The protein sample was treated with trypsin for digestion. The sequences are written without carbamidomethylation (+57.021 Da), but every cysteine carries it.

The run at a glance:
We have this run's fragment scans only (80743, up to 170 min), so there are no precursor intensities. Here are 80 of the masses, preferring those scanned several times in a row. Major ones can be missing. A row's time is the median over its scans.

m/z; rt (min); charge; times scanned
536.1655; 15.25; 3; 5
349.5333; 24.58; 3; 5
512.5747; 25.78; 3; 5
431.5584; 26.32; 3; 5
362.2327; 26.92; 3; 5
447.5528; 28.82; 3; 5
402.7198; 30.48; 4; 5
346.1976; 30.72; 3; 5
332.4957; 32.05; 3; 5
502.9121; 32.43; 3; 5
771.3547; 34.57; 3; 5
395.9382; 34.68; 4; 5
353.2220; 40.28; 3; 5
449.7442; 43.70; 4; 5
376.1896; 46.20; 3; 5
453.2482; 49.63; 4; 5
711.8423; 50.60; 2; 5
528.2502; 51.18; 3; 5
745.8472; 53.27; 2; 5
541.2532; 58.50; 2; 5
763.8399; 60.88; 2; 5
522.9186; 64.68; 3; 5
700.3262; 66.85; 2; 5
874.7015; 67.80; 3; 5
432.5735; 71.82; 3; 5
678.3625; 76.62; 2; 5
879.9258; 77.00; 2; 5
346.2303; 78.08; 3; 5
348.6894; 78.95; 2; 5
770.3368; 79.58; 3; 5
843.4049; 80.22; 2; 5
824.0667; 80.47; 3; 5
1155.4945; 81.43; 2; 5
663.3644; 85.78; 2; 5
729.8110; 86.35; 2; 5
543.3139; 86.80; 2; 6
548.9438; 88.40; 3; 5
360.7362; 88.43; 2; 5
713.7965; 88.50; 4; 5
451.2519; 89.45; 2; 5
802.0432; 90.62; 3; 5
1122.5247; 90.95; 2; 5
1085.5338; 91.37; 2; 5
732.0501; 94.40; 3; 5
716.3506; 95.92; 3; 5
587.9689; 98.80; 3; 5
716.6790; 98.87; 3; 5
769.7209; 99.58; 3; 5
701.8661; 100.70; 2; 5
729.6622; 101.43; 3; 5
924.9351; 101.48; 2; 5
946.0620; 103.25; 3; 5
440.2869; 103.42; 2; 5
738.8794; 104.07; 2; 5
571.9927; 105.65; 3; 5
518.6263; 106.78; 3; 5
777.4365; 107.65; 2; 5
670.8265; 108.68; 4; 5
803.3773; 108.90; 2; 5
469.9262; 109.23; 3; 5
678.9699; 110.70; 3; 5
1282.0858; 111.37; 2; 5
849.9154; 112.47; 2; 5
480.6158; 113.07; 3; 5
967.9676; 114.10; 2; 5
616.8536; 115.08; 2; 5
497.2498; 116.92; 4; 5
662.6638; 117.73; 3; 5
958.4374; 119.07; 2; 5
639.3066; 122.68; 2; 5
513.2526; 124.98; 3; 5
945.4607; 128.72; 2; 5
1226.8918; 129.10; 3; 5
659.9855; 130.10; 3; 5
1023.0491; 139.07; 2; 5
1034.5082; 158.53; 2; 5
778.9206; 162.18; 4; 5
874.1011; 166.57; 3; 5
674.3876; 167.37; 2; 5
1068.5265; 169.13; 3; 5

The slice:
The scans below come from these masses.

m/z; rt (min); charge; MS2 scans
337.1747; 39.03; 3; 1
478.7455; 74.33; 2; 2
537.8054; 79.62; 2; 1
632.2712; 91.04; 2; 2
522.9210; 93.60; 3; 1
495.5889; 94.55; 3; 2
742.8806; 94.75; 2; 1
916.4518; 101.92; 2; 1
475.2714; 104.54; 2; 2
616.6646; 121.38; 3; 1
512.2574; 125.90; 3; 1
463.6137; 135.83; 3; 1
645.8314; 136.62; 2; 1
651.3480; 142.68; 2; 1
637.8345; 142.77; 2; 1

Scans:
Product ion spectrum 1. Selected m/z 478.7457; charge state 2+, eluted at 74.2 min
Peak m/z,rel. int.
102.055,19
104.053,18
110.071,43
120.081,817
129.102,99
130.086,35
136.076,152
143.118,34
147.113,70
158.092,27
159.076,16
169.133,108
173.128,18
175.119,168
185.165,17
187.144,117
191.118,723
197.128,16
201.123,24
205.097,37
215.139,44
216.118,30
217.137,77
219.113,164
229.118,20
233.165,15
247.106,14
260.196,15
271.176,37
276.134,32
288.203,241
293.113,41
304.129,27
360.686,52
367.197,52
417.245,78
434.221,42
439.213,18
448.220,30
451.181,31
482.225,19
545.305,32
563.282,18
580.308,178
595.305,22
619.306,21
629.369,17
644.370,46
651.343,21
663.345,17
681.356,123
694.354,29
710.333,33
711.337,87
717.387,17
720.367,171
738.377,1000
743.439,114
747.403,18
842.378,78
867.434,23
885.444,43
Identified fragments:
175.119 y1+ +R
288.203 y2+ +I
417.245 y3+ +E
580.308 y4+ +Y
681.356 y5+ +T
738.377 y6+ +G
885.444 y7+ +F
219.113 b2+ +AF
276.134 b3+ +G
158.092 y1-NH3+
271.176 y2-NH3+
563.282 y4-NH3+
663.345 y5-H2O+
720.367 y6-H2O+
360.686 y6-H2O++
867.434 y7-H2O+
434.221 y7-H2O++
191.118 a2+
159.076 int. GT
205.097 int. FG
293.113 int. YE
451.181 int. GTYE
102.055 imm. E
120.081 imm. F
136.076 imm. Y
Peptide matches:
  AFGTYEIR	near certain

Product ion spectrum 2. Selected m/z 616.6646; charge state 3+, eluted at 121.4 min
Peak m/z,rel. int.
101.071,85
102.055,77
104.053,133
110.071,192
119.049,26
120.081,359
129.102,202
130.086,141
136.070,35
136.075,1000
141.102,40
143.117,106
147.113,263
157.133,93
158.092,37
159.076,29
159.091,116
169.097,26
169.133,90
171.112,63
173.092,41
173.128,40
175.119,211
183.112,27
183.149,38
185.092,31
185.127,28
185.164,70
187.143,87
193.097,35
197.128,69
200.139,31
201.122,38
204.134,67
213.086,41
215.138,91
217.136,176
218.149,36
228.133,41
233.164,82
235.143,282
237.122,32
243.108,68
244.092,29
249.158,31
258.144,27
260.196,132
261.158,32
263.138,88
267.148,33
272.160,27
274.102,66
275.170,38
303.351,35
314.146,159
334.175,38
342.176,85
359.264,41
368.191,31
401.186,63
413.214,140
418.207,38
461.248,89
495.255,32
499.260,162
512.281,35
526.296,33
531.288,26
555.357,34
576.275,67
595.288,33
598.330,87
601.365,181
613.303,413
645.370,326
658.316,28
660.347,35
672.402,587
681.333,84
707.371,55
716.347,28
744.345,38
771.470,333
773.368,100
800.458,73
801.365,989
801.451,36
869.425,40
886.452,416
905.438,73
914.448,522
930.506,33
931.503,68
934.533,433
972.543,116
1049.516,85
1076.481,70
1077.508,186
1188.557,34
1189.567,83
Identified fragments:
147.113 y1+ +K
260.196 y2+ +I
359.264 y3+ +V
601.365 y5+ +NQ
672.402 y6+ +A
771.470 y7+ +V
934.533 y8+ +Y
499.260 b4+
613.303 b5+ +N
744.345 b6+ +M
801.365 b7+ +G
401.186 b7++
914.448 b8+ +I
1077.508 b9+ +Y
681.333 b12++ +VAN
129.102 y1-H2O+
130.086 y1-NH3+
595.288 b5-H2O+
716.347 a6+
773.368 a7+
886.452 a8+
1049.516 a9+
143.117 int. GI-CO
171.112 int. GI
200.139 int. LN-CO
228.133 int. LN
235.143 int. YV-CO
243.108 int. NQ
263.138 int. YV
314.146 int. ANQ
334.175 int. GIY
342.176 int. NQV
413.214 int. VANQ
101.071 imm. Q
104.053 imm. M
136.075 imm. Y
Peptide matches:
  RLNDNMGIYVANQVIK	near certain

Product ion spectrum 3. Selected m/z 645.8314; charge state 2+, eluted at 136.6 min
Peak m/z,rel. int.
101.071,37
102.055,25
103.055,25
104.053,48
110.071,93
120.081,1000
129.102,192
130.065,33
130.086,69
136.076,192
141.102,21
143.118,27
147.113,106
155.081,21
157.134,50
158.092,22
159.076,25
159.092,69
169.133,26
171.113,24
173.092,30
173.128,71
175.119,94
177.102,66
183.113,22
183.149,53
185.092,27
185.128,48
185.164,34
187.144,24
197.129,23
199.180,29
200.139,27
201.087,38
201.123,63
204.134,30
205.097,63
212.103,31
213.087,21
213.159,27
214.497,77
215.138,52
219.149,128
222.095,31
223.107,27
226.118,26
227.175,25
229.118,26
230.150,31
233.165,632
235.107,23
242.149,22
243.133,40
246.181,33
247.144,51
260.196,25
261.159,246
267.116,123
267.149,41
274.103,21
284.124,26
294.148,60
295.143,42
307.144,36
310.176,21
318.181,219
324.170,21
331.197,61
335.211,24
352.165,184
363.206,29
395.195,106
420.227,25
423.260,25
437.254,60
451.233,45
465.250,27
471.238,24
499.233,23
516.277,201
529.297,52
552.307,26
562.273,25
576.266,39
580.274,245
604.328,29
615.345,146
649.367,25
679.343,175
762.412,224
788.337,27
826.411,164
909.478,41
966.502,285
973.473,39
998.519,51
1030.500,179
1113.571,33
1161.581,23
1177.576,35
Identified fragments:
147.113 y1+ +K
294.148 y2+ +M[Oxidation]
395.195 y3+ +T
580.274 y5+ +GQ
679.343 y6+ +V
826.411 y7+ +F
973.473 y8+ +F
1030.500 y9+ +G
1177.576 y10+ +F
261.159 b2+ +LF
318.181 b3+ +G
465.250 b4+ +F
129.102 y1-H2O+
130.086 y1-NH3+
230.150 y2-CH4SO+
331.197 y3-CH4SO+
516.277 y5-CH4SO+
615.345 y6-CH4SO+
762.412 y7-CH4SO+
909.478 y8-CH4SO+
966.502 y9-CH4SO+
1113.571 y10-CH4SO+
233.165 a2+
437.254 a4+
177.102 int. FG-CO
205.097 int. FG
219.149 int. FV-CO
247.144 int. FV
267.149 int. FF-CO
295.143 int. FF
352.165 int. FGF
451.233 int. GFFV
499.233 int. FGFF
101.071 imm. Q
104.053 imm. M
120.081 imm. F
Peptide matches:
  LFGFFVGQTM[Oxidation]K	near certain

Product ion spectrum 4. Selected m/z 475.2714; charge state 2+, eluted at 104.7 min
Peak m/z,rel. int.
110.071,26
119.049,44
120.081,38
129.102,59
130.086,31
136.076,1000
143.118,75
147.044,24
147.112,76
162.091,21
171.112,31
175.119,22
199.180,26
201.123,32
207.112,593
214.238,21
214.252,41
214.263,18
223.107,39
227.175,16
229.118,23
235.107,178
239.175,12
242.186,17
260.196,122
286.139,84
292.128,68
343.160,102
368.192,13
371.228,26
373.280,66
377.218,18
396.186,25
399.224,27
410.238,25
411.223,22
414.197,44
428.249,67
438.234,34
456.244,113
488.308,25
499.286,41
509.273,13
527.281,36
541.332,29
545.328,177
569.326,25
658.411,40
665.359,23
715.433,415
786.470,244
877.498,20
Identified fragments: -
Peptide matches: no peptide assigned

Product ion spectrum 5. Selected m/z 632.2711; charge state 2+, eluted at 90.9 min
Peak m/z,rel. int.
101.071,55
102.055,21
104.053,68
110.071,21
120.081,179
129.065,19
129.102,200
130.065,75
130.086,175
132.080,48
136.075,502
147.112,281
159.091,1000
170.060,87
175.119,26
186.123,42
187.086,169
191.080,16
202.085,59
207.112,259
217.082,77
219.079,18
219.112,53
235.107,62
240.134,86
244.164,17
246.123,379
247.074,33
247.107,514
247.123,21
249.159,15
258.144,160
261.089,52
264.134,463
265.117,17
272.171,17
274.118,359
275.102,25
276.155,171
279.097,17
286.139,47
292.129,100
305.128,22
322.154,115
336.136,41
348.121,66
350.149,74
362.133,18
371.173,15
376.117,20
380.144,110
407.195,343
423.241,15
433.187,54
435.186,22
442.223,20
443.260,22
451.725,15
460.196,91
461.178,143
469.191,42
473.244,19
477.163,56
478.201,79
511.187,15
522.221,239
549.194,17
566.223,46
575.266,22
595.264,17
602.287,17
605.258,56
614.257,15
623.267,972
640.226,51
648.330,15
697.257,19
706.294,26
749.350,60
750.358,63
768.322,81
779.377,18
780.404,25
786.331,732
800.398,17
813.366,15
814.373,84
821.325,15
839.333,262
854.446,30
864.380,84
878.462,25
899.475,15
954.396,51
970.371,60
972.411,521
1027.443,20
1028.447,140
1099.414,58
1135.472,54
Identified fragments:
147.112 y1+ +K
276.155 y2+ +E
407.195 y3+ +M
522.221 y4+ +D
623.267 y5+ +T
786.331 y6+ +Y
972.411 y7+ +W
1135.472 y8+ +Y
292.129 b2+ +QY
129.102 y1-H2O+
130.086 y1-NH3+
258.144 y2-H2O+
605.258 y5-H2O+
768.322 y6-H2O+
954.396 y7-H2O+
274.118 b2-H2O+
275.102 b2-NH3+
460.196 b3-H2O+
461.178 b3-NH3+
839.333 b6-H2O+
970.371 b7-H2O+
1099.414 b8-H2O+
101.071 a1+
264.134 a2+
217.082 int. TD
219.079 int. DM-CO
247.074 int. DM
247.107 int. YT-H2O
261.089 int. ME
265.117 int. YT
322.154 int. YW-CO
348.121 int. TDM
350.149 int. YW
362.133 int. YTD-H2O
376.117 int. DME
380.144 int. YTD
477.163 int. TDME
511.187 int. YTDM
566.223 int. WYTD
614.257 int. YWYT
102.055 imm. E
104.053 imm. M
136.075 imm. Y
159.091 imm. W
Peptide matches:
  QYWYTDMEK	near certain

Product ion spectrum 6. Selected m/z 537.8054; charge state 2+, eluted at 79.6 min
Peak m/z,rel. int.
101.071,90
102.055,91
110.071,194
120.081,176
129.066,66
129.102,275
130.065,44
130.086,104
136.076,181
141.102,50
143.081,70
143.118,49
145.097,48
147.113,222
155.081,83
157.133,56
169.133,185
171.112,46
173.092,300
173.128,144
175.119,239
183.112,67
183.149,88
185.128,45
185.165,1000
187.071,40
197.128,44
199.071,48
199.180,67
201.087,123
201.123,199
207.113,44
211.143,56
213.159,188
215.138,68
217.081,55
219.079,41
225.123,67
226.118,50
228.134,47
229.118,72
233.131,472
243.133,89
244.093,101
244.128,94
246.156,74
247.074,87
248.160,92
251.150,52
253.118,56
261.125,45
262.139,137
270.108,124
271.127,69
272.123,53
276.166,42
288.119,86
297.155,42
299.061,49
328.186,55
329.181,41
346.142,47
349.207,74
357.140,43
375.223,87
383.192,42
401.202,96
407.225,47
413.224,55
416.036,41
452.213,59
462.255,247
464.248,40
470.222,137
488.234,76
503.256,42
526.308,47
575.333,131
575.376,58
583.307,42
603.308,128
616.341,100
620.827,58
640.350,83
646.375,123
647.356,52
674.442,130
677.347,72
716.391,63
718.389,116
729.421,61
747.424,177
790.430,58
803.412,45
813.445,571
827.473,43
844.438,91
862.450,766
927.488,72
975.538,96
Identified fragments:
147.113 y1+ +K
262.139 y2+ +D
375.223 y3+ +I
462.255 y4+ +S
575.333 y5+ +L
646.375 y6+ +A
747.424 y7+ +T
862.450 y8+ +D
975.538 y9+ +I
213.159 b2+ +VI
328.186 b3+ +D
129.102 y1-H2O+
130.086 y1-NH3+
244.128 y2-H2O+
844.438 y8-H2O+
185.165 a2+
270.108 int. DTA-H2O
288.119 int. DTA
401.202 int. IDTA
Peptide matches:
  VIDTALSIDK	near certain

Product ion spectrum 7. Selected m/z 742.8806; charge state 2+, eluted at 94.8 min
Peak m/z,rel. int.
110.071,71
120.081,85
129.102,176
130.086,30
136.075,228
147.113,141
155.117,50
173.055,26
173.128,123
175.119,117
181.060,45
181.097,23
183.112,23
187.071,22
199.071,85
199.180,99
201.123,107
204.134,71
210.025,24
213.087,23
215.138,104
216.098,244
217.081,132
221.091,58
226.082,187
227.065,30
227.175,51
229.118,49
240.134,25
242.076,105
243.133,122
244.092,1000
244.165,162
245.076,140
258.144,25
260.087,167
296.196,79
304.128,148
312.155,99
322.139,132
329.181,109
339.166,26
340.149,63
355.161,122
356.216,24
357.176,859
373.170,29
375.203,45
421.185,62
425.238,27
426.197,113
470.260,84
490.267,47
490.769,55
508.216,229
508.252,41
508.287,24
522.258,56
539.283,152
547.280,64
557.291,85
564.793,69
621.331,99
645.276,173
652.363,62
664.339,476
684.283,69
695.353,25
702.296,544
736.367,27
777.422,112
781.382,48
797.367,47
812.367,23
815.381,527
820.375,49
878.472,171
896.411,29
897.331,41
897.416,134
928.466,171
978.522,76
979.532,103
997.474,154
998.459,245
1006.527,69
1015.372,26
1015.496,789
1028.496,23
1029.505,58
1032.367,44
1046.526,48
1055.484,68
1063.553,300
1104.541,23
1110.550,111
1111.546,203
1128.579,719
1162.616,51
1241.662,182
Identified fragments:
147.113 y1+ +K
204.134 y2+ +G
421.185 y4+ +GC
508.216 y5+ +S
645.276 y6+ +H
702.296 y7+ +G
815.381 y8+ +I
928.466 y9+ +I
1015.496 y10+ +S
508.252 y10++
1128.579 y11+ +I
564.793 y11++
1241.662 y12+ +I
621.331 y12++
244.092 b2+ +NE
357.176 b3+ +I
470.260 b4+ +I
557.291 b5+ +S
129.102 y1-H2O+
130.086 y1-NH3+
684.283 y7-H2O+
797.367 y8-H2O+
1111.546 y11-NH3+
226.082 b2-H2O+
227.065 b2-NH3+
339.166 b3-H2O+
340.149 b3-NH3+
539.283 b5-H2O+
652.363 b6-H2O+
216.098 a2+
329.181 a3+
173.128 int. IS-CO
183.112 int. IS-H2O
199.180 int. II-CO
201.123 int. IS
215.138 int. EI-CO
227.175 int. II
243.133 int. EI
356.216 int. EII
110.071 imm. H
Peptide matches:
  NEIISIIGHSGCGK	near certain

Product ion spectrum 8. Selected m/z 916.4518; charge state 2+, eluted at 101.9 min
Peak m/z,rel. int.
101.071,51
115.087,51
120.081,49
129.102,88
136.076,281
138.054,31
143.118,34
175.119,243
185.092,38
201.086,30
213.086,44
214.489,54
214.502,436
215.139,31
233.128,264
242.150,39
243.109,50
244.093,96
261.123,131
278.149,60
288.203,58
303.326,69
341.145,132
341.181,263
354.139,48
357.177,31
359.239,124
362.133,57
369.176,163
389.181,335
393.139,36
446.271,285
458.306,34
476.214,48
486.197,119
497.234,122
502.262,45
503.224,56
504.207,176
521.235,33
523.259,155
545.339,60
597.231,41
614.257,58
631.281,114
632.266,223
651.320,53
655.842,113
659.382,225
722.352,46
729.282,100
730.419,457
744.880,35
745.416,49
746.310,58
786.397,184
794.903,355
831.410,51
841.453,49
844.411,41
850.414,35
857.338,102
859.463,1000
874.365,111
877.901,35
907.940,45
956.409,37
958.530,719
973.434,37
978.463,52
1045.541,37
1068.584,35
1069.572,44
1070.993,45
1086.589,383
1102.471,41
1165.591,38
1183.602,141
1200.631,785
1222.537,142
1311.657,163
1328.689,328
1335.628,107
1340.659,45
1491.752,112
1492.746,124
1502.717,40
Identified fragments: -
Peptide matches: not identified

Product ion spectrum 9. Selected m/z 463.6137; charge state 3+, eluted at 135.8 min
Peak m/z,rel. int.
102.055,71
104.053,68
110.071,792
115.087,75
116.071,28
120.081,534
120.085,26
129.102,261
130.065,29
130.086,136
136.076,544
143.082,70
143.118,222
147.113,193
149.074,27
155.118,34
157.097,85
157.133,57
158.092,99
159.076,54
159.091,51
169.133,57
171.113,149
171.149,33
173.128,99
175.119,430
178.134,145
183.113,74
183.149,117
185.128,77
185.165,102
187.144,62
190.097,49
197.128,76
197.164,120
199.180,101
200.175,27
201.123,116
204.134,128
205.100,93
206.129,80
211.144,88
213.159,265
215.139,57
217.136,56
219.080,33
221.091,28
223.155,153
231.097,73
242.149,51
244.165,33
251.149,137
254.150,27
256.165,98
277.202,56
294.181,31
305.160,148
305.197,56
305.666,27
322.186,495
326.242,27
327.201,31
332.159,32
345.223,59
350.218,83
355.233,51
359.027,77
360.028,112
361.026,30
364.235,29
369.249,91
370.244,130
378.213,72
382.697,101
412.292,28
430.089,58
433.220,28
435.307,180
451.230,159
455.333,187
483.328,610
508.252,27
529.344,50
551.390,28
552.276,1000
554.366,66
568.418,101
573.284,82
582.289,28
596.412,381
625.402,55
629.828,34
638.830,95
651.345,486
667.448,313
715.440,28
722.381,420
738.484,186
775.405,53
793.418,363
Identified fragments:
175.119 y1+ +R
322.186 y2+ +F
451.230 y3+ +E
552.276 y4+ +T
651.345 y5+ +V
722.381 y6+ +A
793.418 y7+ +A
370.244 b4+
483.328 b5+ +I
596.412 b6+ +I
667.448 b7+ +A
738.484 b8+ +A
158.092 y1-NH3+
305.160 y2-NH3+
433.220 y3-H2O+
775.405 y7-H2O+
211.144 b2-NH3+
200.175 a2+
455.333 a5+
568.418 a6+
115.087 int. AA-CO
143.082 int. AA
143.118 int. VA-CO
157.133 int. AI-CO
171.113 int. VA
173.128 int. VT-CO
183.113 int. VT-H2O
185.128 int. AI
201.123 int. VT
231.097 int. TE
242.149 int. VAA
256.165 int. AAI
355.233 int. VAAI
369.249 int. AAII
102.055 imm. E
120.081 imm. F
Peptide matches:
  KVAAIIAAVTEFR	near certain

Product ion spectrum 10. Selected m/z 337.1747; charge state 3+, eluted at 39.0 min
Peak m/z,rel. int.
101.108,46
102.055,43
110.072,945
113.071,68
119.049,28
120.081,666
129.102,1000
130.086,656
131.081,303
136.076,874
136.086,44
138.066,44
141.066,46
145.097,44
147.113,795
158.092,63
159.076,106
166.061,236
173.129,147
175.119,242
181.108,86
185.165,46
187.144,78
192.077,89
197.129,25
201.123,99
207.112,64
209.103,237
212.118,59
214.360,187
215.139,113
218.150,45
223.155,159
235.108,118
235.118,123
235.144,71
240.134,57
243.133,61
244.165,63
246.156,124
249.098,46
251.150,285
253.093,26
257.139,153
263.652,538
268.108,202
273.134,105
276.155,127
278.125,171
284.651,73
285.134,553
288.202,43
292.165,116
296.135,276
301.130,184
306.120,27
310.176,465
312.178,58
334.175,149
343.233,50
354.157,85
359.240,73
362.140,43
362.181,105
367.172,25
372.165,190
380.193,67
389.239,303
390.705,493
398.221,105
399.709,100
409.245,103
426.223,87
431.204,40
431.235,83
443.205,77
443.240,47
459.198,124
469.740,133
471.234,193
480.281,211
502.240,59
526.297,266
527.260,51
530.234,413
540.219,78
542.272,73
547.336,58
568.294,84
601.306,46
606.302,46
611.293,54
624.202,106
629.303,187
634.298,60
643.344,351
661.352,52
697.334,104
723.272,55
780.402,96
Identified fragments:
147.113 y1+ +K
310.176 y2+ +Y
409.245 y3+ +V
480.281 y4+ +A
643.344 y5+ +Y
780.402 y6+ +H
390.705 y6++
426.223 y7++ +A
469.740 y8++ +S
159.076 b2+ +AS
367.172 b4+ +AH
530.234 b5+ +Y
129.102 y1-H2O+
130.086 y1-NH3+
292.165 y2-H2O+
141.066 b2-H2O+
131.081 a2+
502.240 a5+
278.125 int. SAH-H2O
296.135 int. SAH
334.175 int. YAV
372.165 int. AHY
443.205 int. AHYA
459.198 int. SAHY
471.234 int. HYAV
101.108 imm. K
110.072 imm. H
136.076 imm. Y
Peptide matches:
  ASAHYAVYK	near certain

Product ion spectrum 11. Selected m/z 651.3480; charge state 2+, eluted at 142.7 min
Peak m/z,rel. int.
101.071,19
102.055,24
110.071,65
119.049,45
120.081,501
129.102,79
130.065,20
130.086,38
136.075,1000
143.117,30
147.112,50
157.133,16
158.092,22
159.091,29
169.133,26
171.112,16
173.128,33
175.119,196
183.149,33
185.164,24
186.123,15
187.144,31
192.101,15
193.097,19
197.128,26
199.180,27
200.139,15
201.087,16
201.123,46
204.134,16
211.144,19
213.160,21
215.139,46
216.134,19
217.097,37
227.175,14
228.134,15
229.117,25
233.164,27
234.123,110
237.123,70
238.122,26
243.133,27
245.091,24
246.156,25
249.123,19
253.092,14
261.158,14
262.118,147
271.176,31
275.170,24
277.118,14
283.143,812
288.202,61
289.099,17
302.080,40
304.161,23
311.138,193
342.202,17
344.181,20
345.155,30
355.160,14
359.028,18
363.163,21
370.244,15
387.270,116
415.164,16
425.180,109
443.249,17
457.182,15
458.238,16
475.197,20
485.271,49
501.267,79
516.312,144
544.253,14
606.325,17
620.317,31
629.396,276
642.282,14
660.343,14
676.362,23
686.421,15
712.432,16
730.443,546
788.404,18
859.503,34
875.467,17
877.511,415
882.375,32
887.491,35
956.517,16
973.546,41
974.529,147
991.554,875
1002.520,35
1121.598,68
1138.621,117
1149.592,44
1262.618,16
Identified fragments:
175.119 y1+ +R
288.202 y2+ +I
387.270 y3+ +V
516.312 y4+ +E
629.396 y5+ +L
730.443 y6+ +T
877.511 y7+ +F
991.554 y8+ +N
1138.621 y9+ +F
311.138 b2+ +YF
425.180 b3+ +N
158.092 y1-NH3+
271.176 y2-NH3+
370.244 y3-NH3+
712.432 y6-H2O+
859.503 y7-H2O+
973.546 y8-H2O+
974.529 y8-NH3+
1121.598 y9-NH3+
283.143 a2+
185.164 int. VI-CO
187.144 int. TL-CO
197.128 int. TL-H2O
201.123 int. EV-CO
213.160 int. VI
215.139 int. TL
229.117 int. EV
234.123 int. FN-CO
243.133 int. LE
249.123 int. FT
262.118 int. FN
342.202 int. LEV
344.181 int. TLE
345.155 int. NFT-H2O
363.163 int. NFT
443.249 int. TLEV
102.055 imm. E
120.081 imm. F
136.075 imm. Y
Peptide matches:
  YFNFTLEVIR	near certain

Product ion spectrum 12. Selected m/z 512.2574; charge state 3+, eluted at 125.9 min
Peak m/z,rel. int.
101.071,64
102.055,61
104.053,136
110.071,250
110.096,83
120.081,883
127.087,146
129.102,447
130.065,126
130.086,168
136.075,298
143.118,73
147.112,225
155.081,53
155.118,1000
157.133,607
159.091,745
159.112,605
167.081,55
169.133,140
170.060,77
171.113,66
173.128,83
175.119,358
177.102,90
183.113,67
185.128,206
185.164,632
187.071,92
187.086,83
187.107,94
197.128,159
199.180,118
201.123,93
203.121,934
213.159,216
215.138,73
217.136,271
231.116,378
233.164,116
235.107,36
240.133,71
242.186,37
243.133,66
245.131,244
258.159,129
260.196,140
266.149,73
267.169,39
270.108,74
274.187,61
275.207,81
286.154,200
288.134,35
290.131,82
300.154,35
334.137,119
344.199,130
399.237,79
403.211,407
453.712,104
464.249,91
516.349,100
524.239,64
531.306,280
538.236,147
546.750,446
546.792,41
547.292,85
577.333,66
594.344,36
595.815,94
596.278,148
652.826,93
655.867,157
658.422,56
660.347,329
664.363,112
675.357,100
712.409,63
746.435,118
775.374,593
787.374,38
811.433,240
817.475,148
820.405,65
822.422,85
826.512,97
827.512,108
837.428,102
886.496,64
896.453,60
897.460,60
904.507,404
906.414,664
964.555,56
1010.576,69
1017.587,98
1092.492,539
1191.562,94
Identified fragments:
175.119 y1+ +R
403.211 y3+ +PM
531.306 y4+ +K
660.347 y5+ +E
775.374 y6+ +D
906.414 y7+ +M
453.712 y7++
1092.492 y8+ +W
546.750 y8++
1191.562 y9+ +V
596.278 y9++
652.826 y10++ +L
231.116 b2+ +VM
344.199 b3+ +L
538.236 y8-NH3++
203.121 a2+
399.237 int. LVW
102.055 imm. E
104.053 imm. M
159.091 imm. W
Peptide matches:
  VMLVWMDEKPMR	near certain

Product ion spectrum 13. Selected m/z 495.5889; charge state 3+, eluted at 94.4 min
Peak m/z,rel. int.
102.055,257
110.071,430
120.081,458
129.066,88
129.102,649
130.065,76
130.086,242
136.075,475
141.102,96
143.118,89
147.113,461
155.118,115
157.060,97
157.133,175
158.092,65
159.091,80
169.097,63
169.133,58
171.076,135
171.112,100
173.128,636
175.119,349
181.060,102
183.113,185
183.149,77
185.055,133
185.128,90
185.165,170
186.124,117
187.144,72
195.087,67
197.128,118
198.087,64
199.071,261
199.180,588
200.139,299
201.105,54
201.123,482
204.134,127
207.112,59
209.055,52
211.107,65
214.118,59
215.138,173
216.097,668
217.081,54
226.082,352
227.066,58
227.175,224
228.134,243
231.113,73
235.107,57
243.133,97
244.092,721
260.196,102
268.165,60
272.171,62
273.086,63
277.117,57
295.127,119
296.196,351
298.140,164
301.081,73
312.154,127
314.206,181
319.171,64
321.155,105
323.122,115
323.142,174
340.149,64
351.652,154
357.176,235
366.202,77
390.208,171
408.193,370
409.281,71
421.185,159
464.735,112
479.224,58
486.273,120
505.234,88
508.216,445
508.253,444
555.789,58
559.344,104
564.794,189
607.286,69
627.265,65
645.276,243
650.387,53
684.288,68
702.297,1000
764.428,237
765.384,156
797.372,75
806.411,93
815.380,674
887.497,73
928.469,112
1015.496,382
Same neutral mass as scan 7, at another charge and at about the same time. The peaks in common include that scan's y5+, y6+, y7+, y8+, y9+, y10+, y10++ and y11++.
Identified fragments:
147.113 y1+ +K
204.134 y2+ +G
421.185 y4+ +GC
508.216 y5+ +S
645.276 y6+ +H
323.142 y6++
702.297 y7+ +G
351.652 y7++
815.380 y8+ +I
408.193 y8++
928.469 y9+ +I
464.735 y9++
1015.496 y10+ +S
508.253 y10++
564.794 y11++ +I
244.092 b2+ +NE
357.176 b3+ +I
129.102 y1-H2O+
130.086 y1-NH3+
186.124 y2-H2O+
627.265 y6-H2O+
684.288 y7-H2O+
797.372 y8-H2O+
555.789 y11-H2O++
226.082 b2-H2O+
227.066 b2-NH3+
340.149 b3-NH3+
216.097 a2+
143.118 int. IG-CO
171.112 int. IG
173.128 int. IS-CO
183.113 int. IS-H2O
195.087 int. GH
199.180 int. II-CO
201.123 int. IS
215.138 int. EI-CO
227.175 int. II
243.133 int. EI
296.196 int. IIS-H2O
314.206 int. IIS
102.055 imm. E
110.071 imm. H
Peptide matches:
  NEIISIIGHSGCGK	near certain

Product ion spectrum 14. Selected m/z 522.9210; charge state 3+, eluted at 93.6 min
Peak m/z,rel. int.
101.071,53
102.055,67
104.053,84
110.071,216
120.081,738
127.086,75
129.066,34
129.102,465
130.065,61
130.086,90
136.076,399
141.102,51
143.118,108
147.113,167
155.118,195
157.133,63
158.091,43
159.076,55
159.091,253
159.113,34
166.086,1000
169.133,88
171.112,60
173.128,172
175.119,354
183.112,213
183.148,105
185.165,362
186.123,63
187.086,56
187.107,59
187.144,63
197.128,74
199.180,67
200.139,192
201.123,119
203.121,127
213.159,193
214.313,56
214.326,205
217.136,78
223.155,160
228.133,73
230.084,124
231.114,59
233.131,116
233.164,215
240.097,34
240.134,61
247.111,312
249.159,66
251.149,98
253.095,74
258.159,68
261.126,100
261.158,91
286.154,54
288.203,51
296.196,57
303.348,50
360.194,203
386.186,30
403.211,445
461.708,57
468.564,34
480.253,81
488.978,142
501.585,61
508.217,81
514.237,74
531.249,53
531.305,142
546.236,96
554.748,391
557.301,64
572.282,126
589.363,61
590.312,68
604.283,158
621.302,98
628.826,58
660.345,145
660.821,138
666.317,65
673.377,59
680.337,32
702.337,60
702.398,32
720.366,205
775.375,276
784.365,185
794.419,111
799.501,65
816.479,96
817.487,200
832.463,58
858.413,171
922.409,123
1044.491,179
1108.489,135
Compared with scan 12, the neutral mass is about 31.99 Da heavier. Shared peaks include that scan's y1+, y3+, y4+, y5+ and y6+.
Identified fragments:
175.119 y1+ +R
403.211 y3+ +PM
531.305 y4+ +K
660.345 y5+ +E
775.375 y6+ +D
922.409 y7+ +M[Oxidation]
461.708 y7++
1108.489 y8+ +W
554.748 y8++
604.283 y9++ +V
660.821 y10++ +L
247.111 b2+ +VM[Oxidation]
360.194 b3+ +L
158.091 y1-NH3+
386.186 y3-NH3+
858.413 y7-CH4SO+
1044.491 y8-CH4SO+
546.236 y8-NH3++
572.282 y9-CH4SO++
628.826 y10-CH4SO++
183.112 b2-CH4SO+
296.196 b3-CH4SO+
501.585 precursor-CH4SO+++
102.055 imm. E
104.053 imm. M
159.091 imm. W
Peptide matches:
  VM[Oxidation]LVWM[Oxidation]DEKPMR	near certain

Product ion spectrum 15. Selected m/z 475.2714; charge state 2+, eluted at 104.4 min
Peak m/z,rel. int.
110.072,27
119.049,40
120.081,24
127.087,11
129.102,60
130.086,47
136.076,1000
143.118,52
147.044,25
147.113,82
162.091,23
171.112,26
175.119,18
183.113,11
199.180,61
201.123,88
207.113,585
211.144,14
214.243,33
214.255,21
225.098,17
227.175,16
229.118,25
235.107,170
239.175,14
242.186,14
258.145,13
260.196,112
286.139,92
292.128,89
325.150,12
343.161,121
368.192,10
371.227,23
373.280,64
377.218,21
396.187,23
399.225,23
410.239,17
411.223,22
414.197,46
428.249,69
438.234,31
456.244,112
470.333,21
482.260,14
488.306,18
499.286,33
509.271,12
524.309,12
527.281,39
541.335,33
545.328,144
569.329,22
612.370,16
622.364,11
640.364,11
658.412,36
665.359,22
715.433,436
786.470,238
Identified fragments: -
Peptide matches: unknown

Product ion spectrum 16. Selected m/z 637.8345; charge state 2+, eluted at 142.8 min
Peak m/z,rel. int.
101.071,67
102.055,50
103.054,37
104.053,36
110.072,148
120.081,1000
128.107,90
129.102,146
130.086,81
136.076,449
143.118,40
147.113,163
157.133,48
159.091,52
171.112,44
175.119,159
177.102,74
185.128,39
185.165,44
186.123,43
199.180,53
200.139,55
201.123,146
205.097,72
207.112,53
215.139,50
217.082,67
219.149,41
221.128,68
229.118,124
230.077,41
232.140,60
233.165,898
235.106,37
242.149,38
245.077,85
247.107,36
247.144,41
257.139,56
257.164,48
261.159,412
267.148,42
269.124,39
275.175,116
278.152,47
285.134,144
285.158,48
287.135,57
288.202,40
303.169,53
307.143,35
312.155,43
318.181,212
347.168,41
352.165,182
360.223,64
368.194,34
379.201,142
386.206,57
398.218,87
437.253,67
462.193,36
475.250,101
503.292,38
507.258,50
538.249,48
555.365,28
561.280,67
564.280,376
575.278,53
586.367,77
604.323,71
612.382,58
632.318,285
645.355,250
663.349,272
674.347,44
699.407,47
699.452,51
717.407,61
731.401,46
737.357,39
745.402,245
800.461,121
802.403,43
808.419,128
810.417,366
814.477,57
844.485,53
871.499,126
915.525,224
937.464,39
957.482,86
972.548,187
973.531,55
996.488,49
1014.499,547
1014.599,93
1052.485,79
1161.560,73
Against scan 3, the neutral mass is about 15.99 Da lighter. The peaks in common include scan 3's b2+, b3+ and y1+. Shifted by that mass: that scan's y2+ to 278.152, y3+ to 379.201, y5+ to 564.280, y6+ to 663.349, y7+ to 810.417.
Identified fragments:
147.113 y1+ +K
278.152 y2+ +M
379.201 y3+ +T
507.258 y4+ +Q
564.280 y5+ +G
663.349 y6+ +V
810.417 y7+ +F
957.482 y8+ +F
1014.499 y9+ +G
261.159 b2+ +LF
318.181 b3+ +G
129.102 y1-H2O+
130.086 y1-NH3+
996.488 y9-H2O+
233.165 a2+
177.102 int. FG-CO
205.097 int. FG
219.149 int. FV-CO
247.144 int. FV
269.124 int. GQT-H2O
285.158 int. VGQ
287.135 int. GQT
352.165 int. FGF
386.206 int. VGQT
101.071 imm. Q
104.053 imm. M
120.081 imm. F
Peptide matches:
  LFGFFVGQTMK	near certain

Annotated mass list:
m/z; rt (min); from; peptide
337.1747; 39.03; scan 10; ASAHYAVYK
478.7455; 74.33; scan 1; AFGTYEIR
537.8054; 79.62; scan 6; VIDTALSIDK
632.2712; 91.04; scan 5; QYWYTDMEK
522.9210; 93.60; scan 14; VM[Oxidation]LVWM[Oxidation]DEKPMR
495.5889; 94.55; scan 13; NEIISIIGHSGCGK
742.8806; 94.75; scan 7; NEIISIIGHSGCGK
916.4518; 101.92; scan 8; unlabelled
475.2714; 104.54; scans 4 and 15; unlabelled
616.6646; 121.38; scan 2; RLNDNMGIYVANQVIK
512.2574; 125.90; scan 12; VMLVWMDEKPMR
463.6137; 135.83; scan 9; KVAAIIAAVTEFR
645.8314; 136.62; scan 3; LFGFFVGQTM[Oxidation]K
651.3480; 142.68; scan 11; YFNFTLEVIR
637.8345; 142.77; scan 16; LFGFFVGQTMK